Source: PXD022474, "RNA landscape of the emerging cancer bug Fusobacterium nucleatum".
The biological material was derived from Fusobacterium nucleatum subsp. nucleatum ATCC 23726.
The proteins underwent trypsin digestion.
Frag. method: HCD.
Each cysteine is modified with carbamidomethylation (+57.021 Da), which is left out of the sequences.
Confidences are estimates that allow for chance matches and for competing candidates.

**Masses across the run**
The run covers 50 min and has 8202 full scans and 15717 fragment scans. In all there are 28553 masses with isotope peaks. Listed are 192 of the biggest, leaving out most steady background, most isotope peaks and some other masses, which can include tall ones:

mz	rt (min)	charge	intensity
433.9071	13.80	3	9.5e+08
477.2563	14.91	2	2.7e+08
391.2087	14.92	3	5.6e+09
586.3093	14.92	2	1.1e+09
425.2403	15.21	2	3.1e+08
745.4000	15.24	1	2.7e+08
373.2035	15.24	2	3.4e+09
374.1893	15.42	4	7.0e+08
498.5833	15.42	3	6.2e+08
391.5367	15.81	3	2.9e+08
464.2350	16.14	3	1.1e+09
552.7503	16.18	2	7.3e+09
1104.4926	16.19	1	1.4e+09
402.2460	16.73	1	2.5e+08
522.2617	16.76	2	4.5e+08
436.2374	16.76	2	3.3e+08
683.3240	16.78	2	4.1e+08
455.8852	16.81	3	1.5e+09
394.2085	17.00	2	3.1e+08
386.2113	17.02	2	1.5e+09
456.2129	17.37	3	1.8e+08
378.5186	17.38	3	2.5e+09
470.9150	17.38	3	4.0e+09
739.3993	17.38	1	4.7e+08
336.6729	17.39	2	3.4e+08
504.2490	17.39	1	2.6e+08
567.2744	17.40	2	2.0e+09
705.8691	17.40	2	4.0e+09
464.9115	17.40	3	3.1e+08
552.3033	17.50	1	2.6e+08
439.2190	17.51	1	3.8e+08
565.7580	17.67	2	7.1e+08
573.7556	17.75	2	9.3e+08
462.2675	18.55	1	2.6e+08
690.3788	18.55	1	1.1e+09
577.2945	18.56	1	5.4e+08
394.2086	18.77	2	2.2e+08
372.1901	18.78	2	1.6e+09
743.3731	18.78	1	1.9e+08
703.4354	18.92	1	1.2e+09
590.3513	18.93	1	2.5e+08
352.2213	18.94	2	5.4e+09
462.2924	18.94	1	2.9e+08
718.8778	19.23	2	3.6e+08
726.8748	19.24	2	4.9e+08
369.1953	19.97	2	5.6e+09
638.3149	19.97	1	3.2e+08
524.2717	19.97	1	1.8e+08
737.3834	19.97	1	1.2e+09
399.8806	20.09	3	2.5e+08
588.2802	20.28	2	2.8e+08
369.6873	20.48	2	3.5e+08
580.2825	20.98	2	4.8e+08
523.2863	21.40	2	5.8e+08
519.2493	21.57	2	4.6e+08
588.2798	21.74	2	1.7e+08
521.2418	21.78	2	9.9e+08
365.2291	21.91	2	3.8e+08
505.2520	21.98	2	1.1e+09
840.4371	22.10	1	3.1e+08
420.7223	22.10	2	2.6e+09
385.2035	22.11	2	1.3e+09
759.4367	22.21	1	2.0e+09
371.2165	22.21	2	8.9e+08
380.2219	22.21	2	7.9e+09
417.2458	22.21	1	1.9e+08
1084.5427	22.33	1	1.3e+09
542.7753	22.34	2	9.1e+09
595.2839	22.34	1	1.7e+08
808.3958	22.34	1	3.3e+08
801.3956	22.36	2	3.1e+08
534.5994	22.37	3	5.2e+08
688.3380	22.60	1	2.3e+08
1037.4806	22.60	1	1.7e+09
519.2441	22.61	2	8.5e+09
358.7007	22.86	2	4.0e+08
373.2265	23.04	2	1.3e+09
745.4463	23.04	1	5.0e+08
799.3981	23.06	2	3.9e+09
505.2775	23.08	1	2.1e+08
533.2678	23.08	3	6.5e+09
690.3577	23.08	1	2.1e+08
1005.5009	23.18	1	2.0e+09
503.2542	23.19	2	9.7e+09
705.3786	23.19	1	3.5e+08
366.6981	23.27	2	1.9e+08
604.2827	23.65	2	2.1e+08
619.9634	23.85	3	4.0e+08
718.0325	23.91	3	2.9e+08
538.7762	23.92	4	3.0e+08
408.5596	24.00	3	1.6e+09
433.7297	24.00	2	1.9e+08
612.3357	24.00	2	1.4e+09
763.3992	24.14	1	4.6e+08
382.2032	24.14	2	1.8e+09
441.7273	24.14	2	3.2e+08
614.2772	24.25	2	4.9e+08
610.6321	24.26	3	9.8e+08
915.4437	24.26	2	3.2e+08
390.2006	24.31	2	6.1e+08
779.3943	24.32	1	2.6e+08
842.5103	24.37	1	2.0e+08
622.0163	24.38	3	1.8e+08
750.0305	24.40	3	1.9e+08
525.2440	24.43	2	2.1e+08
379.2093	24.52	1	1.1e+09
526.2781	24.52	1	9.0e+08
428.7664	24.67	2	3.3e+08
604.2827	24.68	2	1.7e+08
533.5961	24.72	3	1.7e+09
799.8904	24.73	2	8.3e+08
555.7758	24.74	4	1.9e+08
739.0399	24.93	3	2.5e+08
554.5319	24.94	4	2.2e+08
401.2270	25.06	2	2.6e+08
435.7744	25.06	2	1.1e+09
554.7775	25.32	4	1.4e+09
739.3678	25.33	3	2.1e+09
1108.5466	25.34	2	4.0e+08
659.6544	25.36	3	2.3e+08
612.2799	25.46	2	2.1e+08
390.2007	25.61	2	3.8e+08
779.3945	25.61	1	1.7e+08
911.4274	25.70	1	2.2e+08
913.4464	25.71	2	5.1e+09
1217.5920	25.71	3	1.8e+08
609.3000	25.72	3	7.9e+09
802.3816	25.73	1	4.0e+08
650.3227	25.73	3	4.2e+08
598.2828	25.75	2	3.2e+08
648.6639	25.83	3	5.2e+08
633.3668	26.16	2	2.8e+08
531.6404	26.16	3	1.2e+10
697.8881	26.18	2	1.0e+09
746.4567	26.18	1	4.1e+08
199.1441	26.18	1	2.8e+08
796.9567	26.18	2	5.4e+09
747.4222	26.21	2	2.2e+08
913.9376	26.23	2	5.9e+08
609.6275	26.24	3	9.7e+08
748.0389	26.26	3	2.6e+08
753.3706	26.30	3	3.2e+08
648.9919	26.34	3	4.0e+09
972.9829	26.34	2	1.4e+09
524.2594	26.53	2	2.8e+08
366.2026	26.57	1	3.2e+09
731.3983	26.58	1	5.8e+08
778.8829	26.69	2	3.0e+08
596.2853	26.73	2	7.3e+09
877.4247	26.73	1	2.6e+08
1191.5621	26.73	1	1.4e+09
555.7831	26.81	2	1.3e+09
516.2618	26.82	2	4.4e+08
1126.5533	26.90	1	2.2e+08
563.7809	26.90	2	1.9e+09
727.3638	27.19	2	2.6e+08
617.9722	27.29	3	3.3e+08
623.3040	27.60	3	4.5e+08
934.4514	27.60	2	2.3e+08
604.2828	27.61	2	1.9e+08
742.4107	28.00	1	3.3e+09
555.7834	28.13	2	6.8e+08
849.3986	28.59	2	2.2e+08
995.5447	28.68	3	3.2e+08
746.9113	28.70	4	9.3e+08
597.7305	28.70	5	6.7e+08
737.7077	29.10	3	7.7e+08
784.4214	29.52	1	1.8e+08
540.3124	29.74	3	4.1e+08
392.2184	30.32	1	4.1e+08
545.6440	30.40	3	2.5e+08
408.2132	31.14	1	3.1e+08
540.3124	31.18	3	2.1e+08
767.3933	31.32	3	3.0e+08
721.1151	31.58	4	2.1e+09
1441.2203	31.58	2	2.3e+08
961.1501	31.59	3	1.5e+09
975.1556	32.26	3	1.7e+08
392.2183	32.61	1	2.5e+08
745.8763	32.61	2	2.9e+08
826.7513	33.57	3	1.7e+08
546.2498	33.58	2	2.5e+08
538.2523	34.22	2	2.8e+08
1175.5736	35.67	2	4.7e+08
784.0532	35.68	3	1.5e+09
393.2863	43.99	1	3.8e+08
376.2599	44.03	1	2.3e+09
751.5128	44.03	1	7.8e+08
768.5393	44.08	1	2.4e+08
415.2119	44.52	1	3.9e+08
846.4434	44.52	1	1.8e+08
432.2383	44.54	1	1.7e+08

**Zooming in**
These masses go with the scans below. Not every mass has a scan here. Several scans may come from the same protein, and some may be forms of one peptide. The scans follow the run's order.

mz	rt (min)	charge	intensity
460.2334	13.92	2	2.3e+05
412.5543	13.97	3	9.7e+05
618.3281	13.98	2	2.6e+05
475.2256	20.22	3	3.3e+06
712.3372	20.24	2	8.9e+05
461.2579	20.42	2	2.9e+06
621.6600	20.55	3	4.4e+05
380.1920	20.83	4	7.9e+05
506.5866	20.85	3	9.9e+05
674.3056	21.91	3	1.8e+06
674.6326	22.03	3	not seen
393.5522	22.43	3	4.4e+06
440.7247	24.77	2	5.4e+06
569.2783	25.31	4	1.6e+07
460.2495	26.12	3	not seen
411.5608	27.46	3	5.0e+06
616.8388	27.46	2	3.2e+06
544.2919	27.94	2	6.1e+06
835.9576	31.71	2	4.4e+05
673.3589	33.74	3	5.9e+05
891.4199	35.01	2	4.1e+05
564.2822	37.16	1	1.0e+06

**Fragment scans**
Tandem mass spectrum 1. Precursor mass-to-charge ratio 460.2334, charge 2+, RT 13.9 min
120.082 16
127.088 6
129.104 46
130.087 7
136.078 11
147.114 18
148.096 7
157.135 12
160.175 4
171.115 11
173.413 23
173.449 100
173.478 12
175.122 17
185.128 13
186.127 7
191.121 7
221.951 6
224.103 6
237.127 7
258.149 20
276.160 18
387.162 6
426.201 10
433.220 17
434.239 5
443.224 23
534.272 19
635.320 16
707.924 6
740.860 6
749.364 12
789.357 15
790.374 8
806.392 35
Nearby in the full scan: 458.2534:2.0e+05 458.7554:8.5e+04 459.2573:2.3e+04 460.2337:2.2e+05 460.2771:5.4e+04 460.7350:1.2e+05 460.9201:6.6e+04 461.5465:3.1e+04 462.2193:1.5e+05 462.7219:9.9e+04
Possible sequences:
1. IGNTTGNSR [0.95]
Source protein: Outer membrane autotransporter barrel domain protein (HMPREF0397_1639, D5REK4)
Peak assignments: y(1) = 175.122, y(4) = 433.220, y(5) = 534.272, y(6) = 635.320, y(7) = 749.364, y(8) = 806.392, b(2) = 171.115, y(8)-NH3 = 789.357

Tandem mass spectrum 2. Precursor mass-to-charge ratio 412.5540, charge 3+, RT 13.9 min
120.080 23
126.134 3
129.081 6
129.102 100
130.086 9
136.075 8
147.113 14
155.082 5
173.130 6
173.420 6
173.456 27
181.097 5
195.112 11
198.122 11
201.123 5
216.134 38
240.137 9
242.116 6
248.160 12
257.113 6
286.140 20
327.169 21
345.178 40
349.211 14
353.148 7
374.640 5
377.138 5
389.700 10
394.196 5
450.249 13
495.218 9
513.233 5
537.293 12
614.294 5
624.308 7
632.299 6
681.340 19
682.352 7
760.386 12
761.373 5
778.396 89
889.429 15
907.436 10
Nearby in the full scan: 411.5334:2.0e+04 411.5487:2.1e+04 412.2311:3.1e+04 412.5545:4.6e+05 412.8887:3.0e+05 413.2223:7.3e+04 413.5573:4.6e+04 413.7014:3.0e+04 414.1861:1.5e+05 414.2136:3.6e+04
Possible sequences:
1. ISKEPGSSTTTK [0.99]
Source protein: Outer membrane autotransporter barrel domain protein (HMPREF0397_1639, D5REK4)
Peak assignments: y(1) = 147.113, y(2) = 248.160, y(3) = 349.211, y(4) = 450.249, y(5) = 537.293, y(6) = 624.308, y(7) = 681.340, y(8) = 778.396, y(8)(2+) = 389.700, y(9) = 907.436, b(2) = 201.123, y(1)-H2O = 129.102, y(1)-NH3 = 130.086, y(8)-H2O = 760.386, y(8)-NH3 = 761.373, y(9)-H2O = 889.429, b(7)-NH3 = 682.352, a(2) = 173.130, internal PGS = 242.116, internal SKE-H2O = 327.169, internal SKE = 345.178

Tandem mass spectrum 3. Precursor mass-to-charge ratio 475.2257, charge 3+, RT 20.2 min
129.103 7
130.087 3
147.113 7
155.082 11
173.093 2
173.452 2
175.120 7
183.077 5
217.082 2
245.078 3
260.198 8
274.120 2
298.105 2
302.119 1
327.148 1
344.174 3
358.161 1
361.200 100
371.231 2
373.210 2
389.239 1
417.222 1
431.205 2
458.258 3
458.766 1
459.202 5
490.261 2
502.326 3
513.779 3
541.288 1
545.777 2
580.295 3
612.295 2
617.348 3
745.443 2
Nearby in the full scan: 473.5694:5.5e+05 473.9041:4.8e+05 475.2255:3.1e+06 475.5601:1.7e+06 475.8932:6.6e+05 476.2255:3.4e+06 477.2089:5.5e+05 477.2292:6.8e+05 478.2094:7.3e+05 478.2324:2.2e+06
Possible sequences:
1. EADESM[+15.9949]KDIELK [0.99]
Source protein: Outer membrane autotransporter barrel domain protein (HMPREF0397_1639, D5REK4)
Peak assignments: y(1) = 147.113, y(2) = 260.198, y(3) = 389.239, y(4) = 502.326, y(5) = 617.348, y(6) = 745.443, y(8)(2+) = 490.261, y(10)(2+) = 612.295, y(1)-H2O = 129.103, y(1)-NH3 = 130.087, y(3)-H2O = 371.231, y(8)-CH4SO(2+) = 458.258, y(9)-H2O(2+) = 545.777, y(10)-CH4SO(2+) = 580.295, b(2)-H2O = 183.077, b(3)-H2O = 298.105, a(2) = 173.093, internal DIE = 358.161

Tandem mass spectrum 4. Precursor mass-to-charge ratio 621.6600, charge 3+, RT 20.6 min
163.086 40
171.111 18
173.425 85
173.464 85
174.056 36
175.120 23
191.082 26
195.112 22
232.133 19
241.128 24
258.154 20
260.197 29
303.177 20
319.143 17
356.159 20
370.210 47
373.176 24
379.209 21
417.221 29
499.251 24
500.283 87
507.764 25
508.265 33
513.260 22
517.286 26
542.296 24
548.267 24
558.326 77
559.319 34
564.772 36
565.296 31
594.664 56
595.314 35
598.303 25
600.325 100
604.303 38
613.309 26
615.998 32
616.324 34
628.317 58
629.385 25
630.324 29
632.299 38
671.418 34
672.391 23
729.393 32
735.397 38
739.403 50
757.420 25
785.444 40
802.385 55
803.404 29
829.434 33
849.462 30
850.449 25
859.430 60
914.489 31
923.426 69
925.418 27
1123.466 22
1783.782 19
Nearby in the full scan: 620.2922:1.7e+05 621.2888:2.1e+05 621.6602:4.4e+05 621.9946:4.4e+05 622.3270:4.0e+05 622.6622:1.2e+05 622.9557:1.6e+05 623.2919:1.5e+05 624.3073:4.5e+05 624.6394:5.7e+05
Possible sequences:
1. TRIEKEQENISQM[+15.9949]LK [0.90]
Source protein: Outer membrane autotransporter barrel domain protein (HMPREF0397_1639, D5REK4)
Peak assignments: y(2) = 260.197, y(6) = 735.397, y(7) = 849.462, y(13)(2+) = 803.404, b(2) = 258.154, b(4) = 500.283, b(6) = 757.420, b(6)(2+) = 379.209, b(8)(2+) = 507.764, b(13)(2+) = 802.385, y(5)-CH4SO = 558.326, y(5)-H2O = 604.303, y(7)-CH4SO = 785.444, y(8)-CH4SO = 914.489, b(2)-NH3 = 241.128, b(6)-H2O = 739.403, b(6)-H2O(2+) = 370.210, b(8)-NH3(2+) = 499.251, p-CH4SO(3+) = 600.325

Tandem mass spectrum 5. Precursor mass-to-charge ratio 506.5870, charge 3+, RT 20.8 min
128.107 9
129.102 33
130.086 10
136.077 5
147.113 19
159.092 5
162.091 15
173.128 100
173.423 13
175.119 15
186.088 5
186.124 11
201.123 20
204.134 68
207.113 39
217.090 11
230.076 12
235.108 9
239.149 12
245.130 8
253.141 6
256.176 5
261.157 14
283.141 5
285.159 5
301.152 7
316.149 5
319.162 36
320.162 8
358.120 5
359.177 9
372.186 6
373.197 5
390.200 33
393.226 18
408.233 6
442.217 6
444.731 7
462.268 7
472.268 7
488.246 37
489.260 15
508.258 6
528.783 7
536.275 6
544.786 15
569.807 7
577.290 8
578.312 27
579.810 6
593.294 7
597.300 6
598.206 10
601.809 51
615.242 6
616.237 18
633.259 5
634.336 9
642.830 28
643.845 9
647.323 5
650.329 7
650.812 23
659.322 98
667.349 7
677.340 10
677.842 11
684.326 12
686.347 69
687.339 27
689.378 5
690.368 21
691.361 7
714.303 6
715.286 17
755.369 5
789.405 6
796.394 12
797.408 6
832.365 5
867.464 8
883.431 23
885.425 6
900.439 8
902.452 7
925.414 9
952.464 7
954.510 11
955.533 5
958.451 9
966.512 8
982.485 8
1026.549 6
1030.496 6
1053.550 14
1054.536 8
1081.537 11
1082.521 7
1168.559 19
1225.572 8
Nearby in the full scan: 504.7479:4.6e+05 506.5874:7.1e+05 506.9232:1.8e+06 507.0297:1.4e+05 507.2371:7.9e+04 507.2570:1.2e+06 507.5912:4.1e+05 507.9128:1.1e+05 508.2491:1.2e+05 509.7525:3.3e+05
Possible sequences:
1. SLDNISSHRDFAR [0.99]
Source protein: Outer membrane autotransporter barrel domain protein (HMPREF0397_1639, D5REK4)
Peak assignments: y(1) = 175.119, y(3) = 393.226, y(4) = 508.258, y(7)(2+) = 444.731, y(8)(2+) = 488.246, y(9)(2+) = 544.786, y(10)(2+) = 601.809, y(11)(2+) = 659.322, b(2) = 201.123, b(3) = 316.149, y(5)-NH3 = 647.323, y(8)-NH3 = 958.451, y(9)-NH3(2+) = 536.275, y(10)-NH3(2+) = 593.294, y(11)-H2O(2+) = 650.329, y(11)-NH3(2+) = 650.812, a(2) = 173.128

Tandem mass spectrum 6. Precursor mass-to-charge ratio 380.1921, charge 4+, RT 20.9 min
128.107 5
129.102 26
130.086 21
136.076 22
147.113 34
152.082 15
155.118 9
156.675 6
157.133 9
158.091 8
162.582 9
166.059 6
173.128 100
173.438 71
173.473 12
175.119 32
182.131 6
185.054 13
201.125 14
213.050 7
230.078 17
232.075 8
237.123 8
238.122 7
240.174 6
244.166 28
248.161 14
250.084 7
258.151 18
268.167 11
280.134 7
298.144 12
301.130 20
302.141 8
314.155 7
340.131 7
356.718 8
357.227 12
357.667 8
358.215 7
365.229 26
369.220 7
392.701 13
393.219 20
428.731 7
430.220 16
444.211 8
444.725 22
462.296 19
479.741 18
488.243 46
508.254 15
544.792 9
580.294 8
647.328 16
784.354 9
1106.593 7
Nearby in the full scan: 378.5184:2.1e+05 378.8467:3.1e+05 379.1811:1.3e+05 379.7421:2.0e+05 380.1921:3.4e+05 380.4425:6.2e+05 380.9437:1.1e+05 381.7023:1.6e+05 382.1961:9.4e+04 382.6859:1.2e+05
Same neutral mass as scan 5, in a different charge state and at about the same time. Recurring here: scan 5's b(2), y(1), y(3), y(4), y(7)(2+), y(8)(2+) and y(9)(2+).
Possible sequences:
1. SLDNISSHRDFAR [0.99]
Source protein: Outer membrane autotransporter barrel domain protein (HMPREF0397_1639, D5REK4)
Peak assignments: y(1) = 175.119, y(3) = 393.219, y(4) = 508.254, y(7)(2+) = 444.725, y(8)(2+) = 488.243, y(9)(2+) = 544.792, b(2) = 201.125, y(1)-NH3 = 158.091, y(5)-NH3 = 647.328, y(6)-NH3(2+) = 392.701, b(3)-H2O = 298.144, a(2) = 173.128

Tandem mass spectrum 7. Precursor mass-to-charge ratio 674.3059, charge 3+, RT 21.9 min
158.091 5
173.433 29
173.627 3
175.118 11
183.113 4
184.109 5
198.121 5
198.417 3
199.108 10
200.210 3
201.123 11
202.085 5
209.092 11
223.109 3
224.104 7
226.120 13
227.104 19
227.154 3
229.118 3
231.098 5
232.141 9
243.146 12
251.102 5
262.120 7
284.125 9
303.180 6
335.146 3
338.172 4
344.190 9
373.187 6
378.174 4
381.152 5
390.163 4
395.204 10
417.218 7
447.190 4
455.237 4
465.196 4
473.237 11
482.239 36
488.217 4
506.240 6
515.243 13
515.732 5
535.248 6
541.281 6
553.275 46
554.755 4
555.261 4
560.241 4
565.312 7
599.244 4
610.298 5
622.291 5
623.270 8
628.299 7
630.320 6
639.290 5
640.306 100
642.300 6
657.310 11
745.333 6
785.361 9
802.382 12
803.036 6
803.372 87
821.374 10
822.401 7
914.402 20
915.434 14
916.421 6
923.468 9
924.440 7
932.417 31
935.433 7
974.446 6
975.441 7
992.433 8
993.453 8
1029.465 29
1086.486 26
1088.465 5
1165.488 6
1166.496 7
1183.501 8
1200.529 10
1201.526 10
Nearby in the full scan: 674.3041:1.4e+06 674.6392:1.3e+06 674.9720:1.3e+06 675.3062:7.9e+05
Possible sequences:
1. NKTESNFNGPEYSASYGR [0.99]
Source protein: Outer membrane autotransporter barrel domain protein (HMPREF0397_1639, D5REK4)
Peak assignments: y(1) = 175.118, y(2) = 232.141, y(3) = 395.204, y(4) = 482.239, y(5) = 553.275, y(6) = 640.306, y(7) = 803.372, y(8) = 932.417, y(9) = 1029.465, y(9)(2+) = 515.243, y(10) = 1086.486, y(11) = 1200.529, b(2) = 243.146, b(3) = 344.190, b(4) = 473.237, b(7) = 821.374, b(8) = 935.433, b(9) = 992.433, y(1)-NH3 = 158.091, y(3)-NH3 = 378.174, y(6)-H2O = 622.291, y(6)-NH3 = 623.270, y(7)-H2O = 785.361, y(8)-H2O = 914.402, y(9)-H2O(2+) = 506.240, y(11)-NH3 = 1183.501, b(2)-NH3 = 226.120, b(9)-H2O = 974.446, b(9)-NH3(2+) = 488.217, b(11)-NH3 = 1201.526, internal PE-CO = 199.108, internal PE-H2O = 209.092, internal YS-CO = 223.109, internal PE = 227.104, internal TE = 231.098, internal YS = 251.102, internal NF = 262.120, internal GPE = 284.125, internal GPEY = 447.190

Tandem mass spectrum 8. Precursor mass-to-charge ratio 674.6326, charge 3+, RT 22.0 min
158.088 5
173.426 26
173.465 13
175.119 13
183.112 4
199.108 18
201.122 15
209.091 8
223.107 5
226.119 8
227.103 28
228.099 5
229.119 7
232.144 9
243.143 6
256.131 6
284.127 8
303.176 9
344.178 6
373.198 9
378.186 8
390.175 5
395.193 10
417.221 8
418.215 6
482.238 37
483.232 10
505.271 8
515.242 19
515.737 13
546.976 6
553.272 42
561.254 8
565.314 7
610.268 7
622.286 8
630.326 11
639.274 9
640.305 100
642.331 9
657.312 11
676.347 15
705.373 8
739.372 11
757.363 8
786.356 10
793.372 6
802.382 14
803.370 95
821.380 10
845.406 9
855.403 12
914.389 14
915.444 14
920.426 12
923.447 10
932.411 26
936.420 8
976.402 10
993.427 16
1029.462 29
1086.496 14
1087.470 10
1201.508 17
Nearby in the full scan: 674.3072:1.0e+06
Relative to scan 7, this peptide measures about 0.98 Da heavier. Shared peaks include scan 7's y(4), y(5), y(6), y(7), y(8), y(9), y(9)(2+) and y(10). Moved by the same mass: scan 7's b(8) to 936.420, b(9) to 993.427, y(11) to 1201.508.
Possible sequences:
1. NKTESNFN[+0.9840]GPEYSASYGR [0.95]
Source protein: Outer membrane autotransporter barrel domain protein (HMPREF0397_1639, D5REK4)
Peak assignments: y(1) = 175.119, y(2) = 232.144, y(4) = 482.238, y(5) = 553.272, y(6) = 640.305, y(7) = 803.370, y(8) = 932.411, y(9) = 1029.462, y(9)(2+) = 515.242, y(10) = 1086.496, y(11) = 1201.508, b(2) = 243.143, b(7) = 821.380, b(8) = 936.420, b(9) = 993.427, b(11)(2+) = 610.268, y(6)-H2O = 622.286, y(7)-NH3 = 786.356, y(8)-H2O = 914.389, b(2)-NH3 = 226.119, b(9)-NH3 = 976.402, internal PE-CO = 199.108, internal PE-H2O = 209.091, internal PE = 227.103, internal GPE = 284.127

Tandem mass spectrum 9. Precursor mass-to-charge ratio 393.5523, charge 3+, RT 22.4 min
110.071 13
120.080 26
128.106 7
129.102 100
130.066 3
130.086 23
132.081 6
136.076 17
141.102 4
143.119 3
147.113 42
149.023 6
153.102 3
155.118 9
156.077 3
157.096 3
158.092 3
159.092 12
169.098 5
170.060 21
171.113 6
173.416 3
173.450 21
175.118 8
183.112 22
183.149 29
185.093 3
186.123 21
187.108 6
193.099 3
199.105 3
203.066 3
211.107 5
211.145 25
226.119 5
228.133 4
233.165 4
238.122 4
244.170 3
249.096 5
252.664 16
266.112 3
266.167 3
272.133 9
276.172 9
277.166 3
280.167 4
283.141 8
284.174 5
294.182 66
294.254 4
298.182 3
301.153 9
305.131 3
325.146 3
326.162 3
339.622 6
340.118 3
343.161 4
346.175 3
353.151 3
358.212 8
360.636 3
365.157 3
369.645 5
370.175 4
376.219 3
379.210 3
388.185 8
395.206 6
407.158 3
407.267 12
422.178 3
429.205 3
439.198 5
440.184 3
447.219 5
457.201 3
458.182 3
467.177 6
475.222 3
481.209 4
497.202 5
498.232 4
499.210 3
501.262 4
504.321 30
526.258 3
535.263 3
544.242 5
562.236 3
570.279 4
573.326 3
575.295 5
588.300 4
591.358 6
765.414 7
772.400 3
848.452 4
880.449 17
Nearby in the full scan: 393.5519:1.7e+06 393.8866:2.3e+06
Possible sequences:
1. IGKDSSSPIFK [0.99]
Source protein: Outer membrane autotransporter barrel domain protein (HMPREF0397_1639, D5REK4)
Peak assignments: y(1) = 147.113, y(2) = 294.182, y(3) = 407.267, y(4) = 504.321, y(4)(2+) = 252.664, y(5) = 591.358, y(7) = 765.414, y(8) = 880.449, b(2) = 171.113, b(5) = 501.262, b(6) = 588.300, y(1)-H2O = 129.102, y(1)-NH3 = 130.086, y(2)-H2O = 276.172, b(2)-H2O = 153.102, b(3)-H2O(2+) = 141.102, b(4)-NH3(2+) = 199.105, b(6)-H2O = 570.279, a(2) = 143.119, internal GKD = 301.153, internal PIF = 358.212, internal GKDS = 388.185, imm(F) = 120.080

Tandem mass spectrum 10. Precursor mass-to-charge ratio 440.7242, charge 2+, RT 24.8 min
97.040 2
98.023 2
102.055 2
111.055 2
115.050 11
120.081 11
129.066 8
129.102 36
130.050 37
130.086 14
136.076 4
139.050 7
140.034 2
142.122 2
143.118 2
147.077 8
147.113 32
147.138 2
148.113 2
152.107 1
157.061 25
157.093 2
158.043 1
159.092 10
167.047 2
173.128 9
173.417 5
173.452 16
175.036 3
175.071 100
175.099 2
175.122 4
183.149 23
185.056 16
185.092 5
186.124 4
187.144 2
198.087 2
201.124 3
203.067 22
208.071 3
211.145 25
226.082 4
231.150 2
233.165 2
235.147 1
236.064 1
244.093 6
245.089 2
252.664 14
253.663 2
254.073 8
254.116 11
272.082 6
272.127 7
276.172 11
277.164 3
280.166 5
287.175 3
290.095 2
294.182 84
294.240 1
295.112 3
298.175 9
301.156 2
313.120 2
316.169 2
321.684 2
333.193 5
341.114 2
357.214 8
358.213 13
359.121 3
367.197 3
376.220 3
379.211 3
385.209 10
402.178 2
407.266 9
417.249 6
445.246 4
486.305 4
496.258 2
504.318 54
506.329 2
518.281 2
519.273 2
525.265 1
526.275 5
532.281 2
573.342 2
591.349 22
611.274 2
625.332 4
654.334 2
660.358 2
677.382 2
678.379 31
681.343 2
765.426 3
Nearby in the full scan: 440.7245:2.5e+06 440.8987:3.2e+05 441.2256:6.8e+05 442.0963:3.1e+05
Against scan 9, this peptide measures about 298.20 Da lighter. Shared peaks include scan 9's y(1), y(2), y(3), y(4), y(4)(2+) and y(5). Moved by the same mass: scan 9's b(5) to 203.067 (b(2) here), b(6) to 290.095 (b(3) here).
Possible sequences:
1. DSSSPIFK [0.99]
Source protein: Outer membrane autotransporter barrel domain protein (HMPREF0397_1639, D5REK4)
Peak assignments: y(1) = 147.113, y(2) = 294.182, y(3) = 407.266, y(4) = 504.318, y(4)(2+) = 252.664, y(5) = 591.349, y(6) = 678.379, b(2) = 203.067, b(3) = 290.095, y(1)-H2O = 129.102, y(1)-NH3 = 130.086, y(2)-H2O = 276.172, y(4)-H2O = 486.305, y(5)-H2O = 573.342, y(5)-H2O(2+) = 287.175, b(2)-H2O = 185.056, b(4)-H2O = 359.121, a(2) = 175.071, internal PI-CO = 183.149, internal SP = 185.092, internal PI = 211.145, internal SPI-H2O = 280.166, internal SPI = 298.175, internal PIF = 358.213, internal SSPI = 385.209, internal SPIF = 445.246, imm(F) = 120.081

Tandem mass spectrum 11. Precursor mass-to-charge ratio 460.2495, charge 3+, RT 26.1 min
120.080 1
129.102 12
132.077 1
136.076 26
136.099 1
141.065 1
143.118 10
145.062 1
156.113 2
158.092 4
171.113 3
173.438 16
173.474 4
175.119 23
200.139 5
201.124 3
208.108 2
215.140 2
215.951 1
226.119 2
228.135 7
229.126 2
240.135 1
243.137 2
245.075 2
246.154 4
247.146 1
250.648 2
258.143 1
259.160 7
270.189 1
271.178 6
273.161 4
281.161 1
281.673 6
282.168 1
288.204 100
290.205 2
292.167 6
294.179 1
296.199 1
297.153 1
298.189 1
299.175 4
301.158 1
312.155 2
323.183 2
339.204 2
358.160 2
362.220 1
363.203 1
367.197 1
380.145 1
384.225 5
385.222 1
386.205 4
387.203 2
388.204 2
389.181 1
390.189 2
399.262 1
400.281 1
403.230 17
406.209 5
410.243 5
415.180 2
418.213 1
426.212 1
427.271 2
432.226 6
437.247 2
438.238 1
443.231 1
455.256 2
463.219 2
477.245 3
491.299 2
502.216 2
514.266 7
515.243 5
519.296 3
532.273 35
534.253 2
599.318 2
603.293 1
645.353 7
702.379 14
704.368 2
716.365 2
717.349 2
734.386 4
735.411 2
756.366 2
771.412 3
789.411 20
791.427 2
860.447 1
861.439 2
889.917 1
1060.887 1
Possible sequences:
1. YKNLASGLEDIR [0.99]
Source protein: Outer membrane autotransporter barrel domain protein (HMPREF0397_1639, D5REK4)
Peak assignments: y(1) = 175.119, y(2) = 288.204, y(3) = 403.230, y(4) = 532.273, y(5) = 645.353, y(5)(2+) = 323.183, y(6) = 702.379, y(7) = 789.411, y(8) = 860.447, b(2) = 292.167, b(3) = 406.209, b(4) = 519.296, b(7) = 734.386, y(1)-NH3 = 158.092, y(2)-NH3 = 271.178, y(3)-H2O = 385.222, y(3)-NH3 = 386.205, y(4)-H2O = 514.266, y(4)-NH3 = 515.243, b(3)-NH3 = 389.181, a(4) = 491.299, internal GL-CO = 143.118, internal SG = 145.062, internal GL = 171.113, internal NL-CO = 200.139, internal NL = 228.135, internal SGL-H2O = 240.135, internal ED = 245.075, internal SGL = 258.143, internal NLA = 299.175, internal LED = 358.160, internal GLED = 415.180, imm(Y) = 136.076

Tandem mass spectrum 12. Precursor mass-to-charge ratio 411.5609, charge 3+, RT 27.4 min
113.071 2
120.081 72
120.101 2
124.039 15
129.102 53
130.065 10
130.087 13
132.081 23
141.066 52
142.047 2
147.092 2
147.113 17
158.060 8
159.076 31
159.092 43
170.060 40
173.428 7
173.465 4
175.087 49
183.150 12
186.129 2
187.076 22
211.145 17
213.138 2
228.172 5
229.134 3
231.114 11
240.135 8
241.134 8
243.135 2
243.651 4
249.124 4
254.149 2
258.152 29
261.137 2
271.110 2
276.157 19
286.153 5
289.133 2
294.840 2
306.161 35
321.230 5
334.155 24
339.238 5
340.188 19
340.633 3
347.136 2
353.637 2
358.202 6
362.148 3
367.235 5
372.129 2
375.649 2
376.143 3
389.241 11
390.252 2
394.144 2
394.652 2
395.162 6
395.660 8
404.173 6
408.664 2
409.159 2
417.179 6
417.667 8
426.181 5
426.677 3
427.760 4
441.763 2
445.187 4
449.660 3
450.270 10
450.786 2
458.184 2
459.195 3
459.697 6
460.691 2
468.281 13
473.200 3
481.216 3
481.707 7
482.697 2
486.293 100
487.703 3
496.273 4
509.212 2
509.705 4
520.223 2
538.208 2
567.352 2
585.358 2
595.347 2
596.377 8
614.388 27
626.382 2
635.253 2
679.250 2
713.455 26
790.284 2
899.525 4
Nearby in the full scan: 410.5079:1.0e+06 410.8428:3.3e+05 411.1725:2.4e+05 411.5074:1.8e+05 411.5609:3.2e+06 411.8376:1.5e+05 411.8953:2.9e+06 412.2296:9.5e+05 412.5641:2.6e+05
Possible sequences:
1. GEFWVKPLEK [0.99]
Source protein: Outer membrane autotransporter barrel domain protein (HMPREF0397_1639, D5REK4)
Peak assignments: y(1) = 147.113, y(2) = 276.157, y(3) = 389.241, y(4) = 486.293, y(4)(2+) = 243.651, y(5) = 614.388, y(6) = 713.455, y(7) = 899.525, y(7)(2+) = 450.270, b(4) = 520.223, y(1)-H2O = 129.102, y(1)-NH3 = 130.087, y(4)-H2O = 468.281, y(5)-H2O = 596.377, y(7)-NH3(2+) = 441.763, a(2) = 159.076, internal KPL = 339.238, internal PLE = 340.188, imm(F) = 120.081, imm(W) = 159.092

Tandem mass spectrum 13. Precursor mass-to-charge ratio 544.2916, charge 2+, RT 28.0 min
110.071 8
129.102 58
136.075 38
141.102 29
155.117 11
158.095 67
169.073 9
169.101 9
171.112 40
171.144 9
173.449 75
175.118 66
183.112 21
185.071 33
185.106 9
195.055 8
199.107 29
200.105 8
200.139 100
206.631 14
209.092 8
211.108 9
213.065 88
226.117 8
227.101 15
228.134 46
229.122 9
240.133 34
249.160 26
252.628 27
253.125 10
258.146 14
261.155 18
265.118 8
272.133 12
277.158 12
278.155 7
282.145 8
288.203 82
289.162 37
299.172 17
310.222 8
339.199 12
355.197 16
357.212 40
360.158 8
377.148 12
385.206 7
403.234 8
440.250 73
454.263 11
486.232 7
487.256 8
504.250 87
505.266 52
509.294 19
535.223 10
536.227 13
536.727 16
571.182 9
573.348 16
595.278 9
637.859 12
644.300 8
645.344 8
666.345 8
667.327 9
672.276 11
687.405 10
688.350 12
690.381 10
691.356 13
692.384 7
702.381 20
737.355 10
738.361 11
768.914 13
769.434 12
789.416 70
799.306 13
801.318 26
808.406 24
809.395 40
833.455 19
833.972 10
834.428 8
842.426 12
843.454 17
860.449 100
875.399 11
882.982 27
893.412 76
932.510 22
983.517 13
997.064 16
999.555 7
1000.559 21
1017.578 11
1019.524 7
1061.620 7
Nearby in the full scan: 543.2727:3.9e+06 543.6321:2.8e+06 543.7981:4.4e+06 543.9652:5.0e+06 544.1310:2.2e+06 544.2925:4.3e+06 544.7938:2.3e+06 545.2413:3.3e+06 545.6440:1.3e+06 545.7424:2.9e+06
Relative to scan 11, this peptide measures about 291.16 Da lighter. The peaks in common include that scan's y(1), y(2), y(3), y(6), y(7) and y(8). Shifted by that mass: that scan's b(4) to 228.134 (b(2) here).
Possible sequences:
1. NLASGLEDIR [0.98]
Source protein: Outer membrane autotransporter barrel domain protein (HMPREF0397_1639, D5REK4)
Peak assignments: y(1) = 175.118, y(2) = 288.203, y(3) = 403.234, y(6) = 702.381, y(7) = 789.416, y(8) = 860.449, b(2) = 228.134, b(3) = 299.172, y(1)-NH3 = 158.095, y(8)-H2O = 842.426, b(2)-NH3 = 211.108, b(3)-NH3 = 282.145, a(2) = 200.139, internal SGL-H2O = 240.133, internal SGL = 258.146

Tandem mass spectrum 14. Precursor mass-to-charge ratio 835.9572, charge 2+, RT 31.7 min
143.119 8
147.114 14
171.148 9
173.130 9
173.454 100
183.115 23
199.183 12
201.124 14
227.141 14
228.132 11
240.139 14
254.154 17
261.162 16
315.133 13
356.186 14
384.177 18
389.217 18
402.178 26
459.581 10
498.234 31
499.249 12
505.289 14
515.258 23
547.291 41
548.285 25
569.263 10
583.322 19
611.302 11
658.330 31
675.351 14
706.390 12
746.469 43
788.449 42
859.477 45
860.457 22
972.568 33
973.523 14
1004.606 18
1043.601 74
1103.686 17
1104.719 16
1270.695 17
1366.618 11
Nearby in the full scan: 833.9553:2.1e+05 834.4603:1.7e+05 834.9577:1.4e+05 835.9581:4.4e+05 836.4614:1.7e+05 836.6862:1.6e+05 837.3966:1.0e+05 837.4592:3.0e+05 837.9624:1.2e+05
Possible sequences:
1. ISAENIALALQGTGANK [0.99]
Source protein: Outer membrane autotransporter barrel domain protein (HMPREF0397_1639, D5REK4)
Peak assignments: y(1) = 147.114, y(2) = 261.162, y(4) = 389.217, y(6) = 547.291, y(7) = 675.351, y(8) = 788.449, y(9) = 859.477, y(10) = 972.568, y(11) = 1043.601, y(13) = 1270.695, b(2) = 201.124, b(5) = 515.258, y(7)-NH3 = 658.330, b(2)-H2O = 183.115, b(3)-H2O = 254.154, b(5)-NH3 = 498.234, b(6)-NH3 = 611.302, a(2) = 173.130, internal AEN = 315.133

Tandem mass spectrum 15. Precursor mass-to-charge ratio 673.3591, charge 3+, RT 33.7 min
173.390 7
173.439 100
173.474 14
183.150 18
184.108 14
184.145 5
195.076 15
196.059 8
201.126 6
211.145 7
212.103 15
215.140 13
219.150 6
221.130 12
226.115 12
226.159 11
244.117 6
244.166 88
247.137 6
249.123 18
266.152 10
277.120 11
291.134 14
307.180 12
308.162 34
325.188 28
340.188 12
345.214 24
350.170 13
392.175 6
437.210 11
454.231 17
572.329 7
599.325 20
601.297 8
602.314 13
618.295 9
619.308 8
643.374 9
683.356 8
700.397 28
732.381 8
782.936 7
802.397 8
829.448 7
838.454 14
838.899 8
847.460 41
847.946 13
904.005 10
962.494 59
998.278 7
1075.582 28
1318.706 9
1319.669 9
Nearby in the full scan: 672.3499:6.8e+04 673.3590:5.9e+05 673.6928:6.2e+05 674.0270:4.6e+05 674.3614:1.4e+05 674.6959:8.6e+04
Possible sequences:
1. NPLEFVDKIDFGANITPK [0.99]
Source protein: Outer membrane autotransporter barrel domain protein (HMPREF0397_1639, D5REK4)
Peak assignments: y(2) = 244.166, y(3) = 345.214, y(6) = 643.374, y(7) = 700.397, y(8) = 847.460, y(9) = 962.494, y(10) = 1075.582, y(12) = 1318.706, b(2) = 212.103, b(3) = 325.188, b(4) = 454.231, b(5) = 601.297, y(8)-H2O = 829.448, b(2)-NH3 = 195.076, b(3)-H2O = 307.180, b(3)-NH3 = 308.162, b(4)-NH3 = 437.210, a(2) = 184.108, internal PL-CO = 183.150, internal PL = 211.145, internal IT = 215.140, internal EF-CO = 249.123, internal EF = 277.120, internal PLE = 340.188

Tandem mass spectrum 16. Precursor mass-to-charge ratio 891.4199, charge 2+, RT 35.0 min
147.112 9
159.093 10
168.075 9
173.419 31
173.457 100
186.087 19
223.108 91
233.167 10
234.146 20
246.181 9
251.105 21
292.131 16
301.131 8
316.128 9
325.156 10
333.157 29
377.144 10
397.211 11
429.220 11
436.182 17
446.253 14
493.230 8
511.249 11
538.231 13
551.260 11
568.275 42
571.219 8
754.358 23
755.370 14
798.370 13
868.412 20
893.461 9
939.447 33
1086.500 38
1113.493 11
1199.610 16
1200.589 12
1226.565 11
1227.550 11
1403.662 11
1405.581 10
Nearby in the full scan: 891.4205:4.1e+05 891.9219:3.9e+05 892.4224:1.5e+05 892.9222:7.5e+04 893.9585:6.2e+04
Possible sequences:
1. SYQGFIFANWGNYSK [0.99]
Source protein: Outer membrane autotransporter barrel domain protein (HMPREF0397_1639, D5REK4)
Peak assignments: y(1) = 147.112, y(2) = 234.146, y(3) = 397.211, y(4) = 511.249, y(5) = 568.275, y(6) = 754.358, y(7) = 868.412, y(8) = 939.447, y(9) = 1086.500, y(10) = 1199.610, y(12) = 1403.662, b(2) = 251.105, b(4) = 436.182, y(5)-NH3 = 551.260, a(2) = 223.108, internal QG = 186.087, internal YQ = 292.131, internal NW = 301.131, internal QGF = 333.157, imm(W) = 159.093

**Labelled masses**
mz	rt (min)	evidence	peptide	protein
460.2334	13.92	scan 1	IGNTTGNSR	Outer membrane autotransporter barrel domain protein (D5REK4)
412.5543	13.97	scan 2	ISKEPGSSTTTK	Outer membrane autotransporter barrel domain protein (D5REK4)
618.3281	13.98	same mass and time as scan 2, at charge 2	ISKEPGSSTTTK	Outer membrane autotransporter barrel domain protein (D5REK4)
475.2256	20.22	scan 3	EADESM[+15.9949]KDIELK	Outer membrane autotransporter barrel domain protein (D5REK4)
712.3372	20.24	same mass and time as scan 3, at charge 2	EADESM[+15.9949]KDIELK	Outer membrane autotransporter barrel domain protein (D5REK4)
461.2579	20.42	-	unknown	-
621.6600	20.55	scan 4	TRIEKEQENISQM[+15.9949]LK	Outer membrane autotransporter barrel domain protein (D5REK4)
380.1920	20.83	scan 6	SLDNISSHRDFAR	Outer membrane autotransporter barrel domain protein (D5REK4)
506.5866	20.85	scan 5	SLDNISSHRDFAR	Outer membrane autotransporter barrel domain protein (D5REK4)
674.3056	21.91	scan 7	NKTESNFNGPEYSASYGR	Outer membrane autotransporter barrel domain protein (D5REK4)
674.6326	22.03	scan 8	NKTESNFN[+0.9840]GPEYSASYGR	Outer membrane autotransporter barrel domain protein (D5REK4)
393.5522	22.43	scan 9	IGKDSSSPIFK	Outer membrane autotransporter barrel domain protein (D5REK4)
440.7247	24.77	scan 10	DSSSPIFK	Outer membrane autotransporter barrel domain protein (D5REK4)
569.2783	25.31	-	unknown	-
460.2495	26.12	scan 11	YKNLASGLEDIR	Outer membrane autotransporter barrel domain protein (D5REK4)
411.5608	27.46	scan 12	GEFWVKPLEK	Outer membrane autotransporter barrel domain protein (D5REK4)
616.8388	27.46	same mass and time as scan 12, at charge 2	GEFWVKPLEK	Outer membrane autotransporter barrel domain protein (D5REK4)
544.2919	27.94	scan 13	NLASGLEDIR	Outer membrane autotransporter barrel domain protein (D5REK4)
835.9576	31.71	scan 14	ISAENIALALQGTGANK	Outer membrane autotransporter barrel domain protein (D5REK4)
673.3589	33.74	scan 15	NPLEFVDKIDFGANITPK	Outer membrane autotransporter barrel domain protein (D5REK4)
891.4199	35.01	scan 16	SYQGFIFANWGNYSK	Outer membrane autotransporter barrel domain protein (D5REK4)
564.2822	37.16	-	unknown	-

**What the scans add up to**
- Scans 1, 2, 3, 4, 5, 6, 7, 8, 9, 10, 11, 12, 13, 14, 15 and 16: 14 peptides of Outer membrane autotransporter barrel domain protein (HMPREF0397_1639, D5REK4). These scans cover residues 54-80, 88-112, 115-132, 153-170, 1794-1810, 2235-2243, 3069-3080, 3098-3109 and 3112-3135 of its 3461 residues.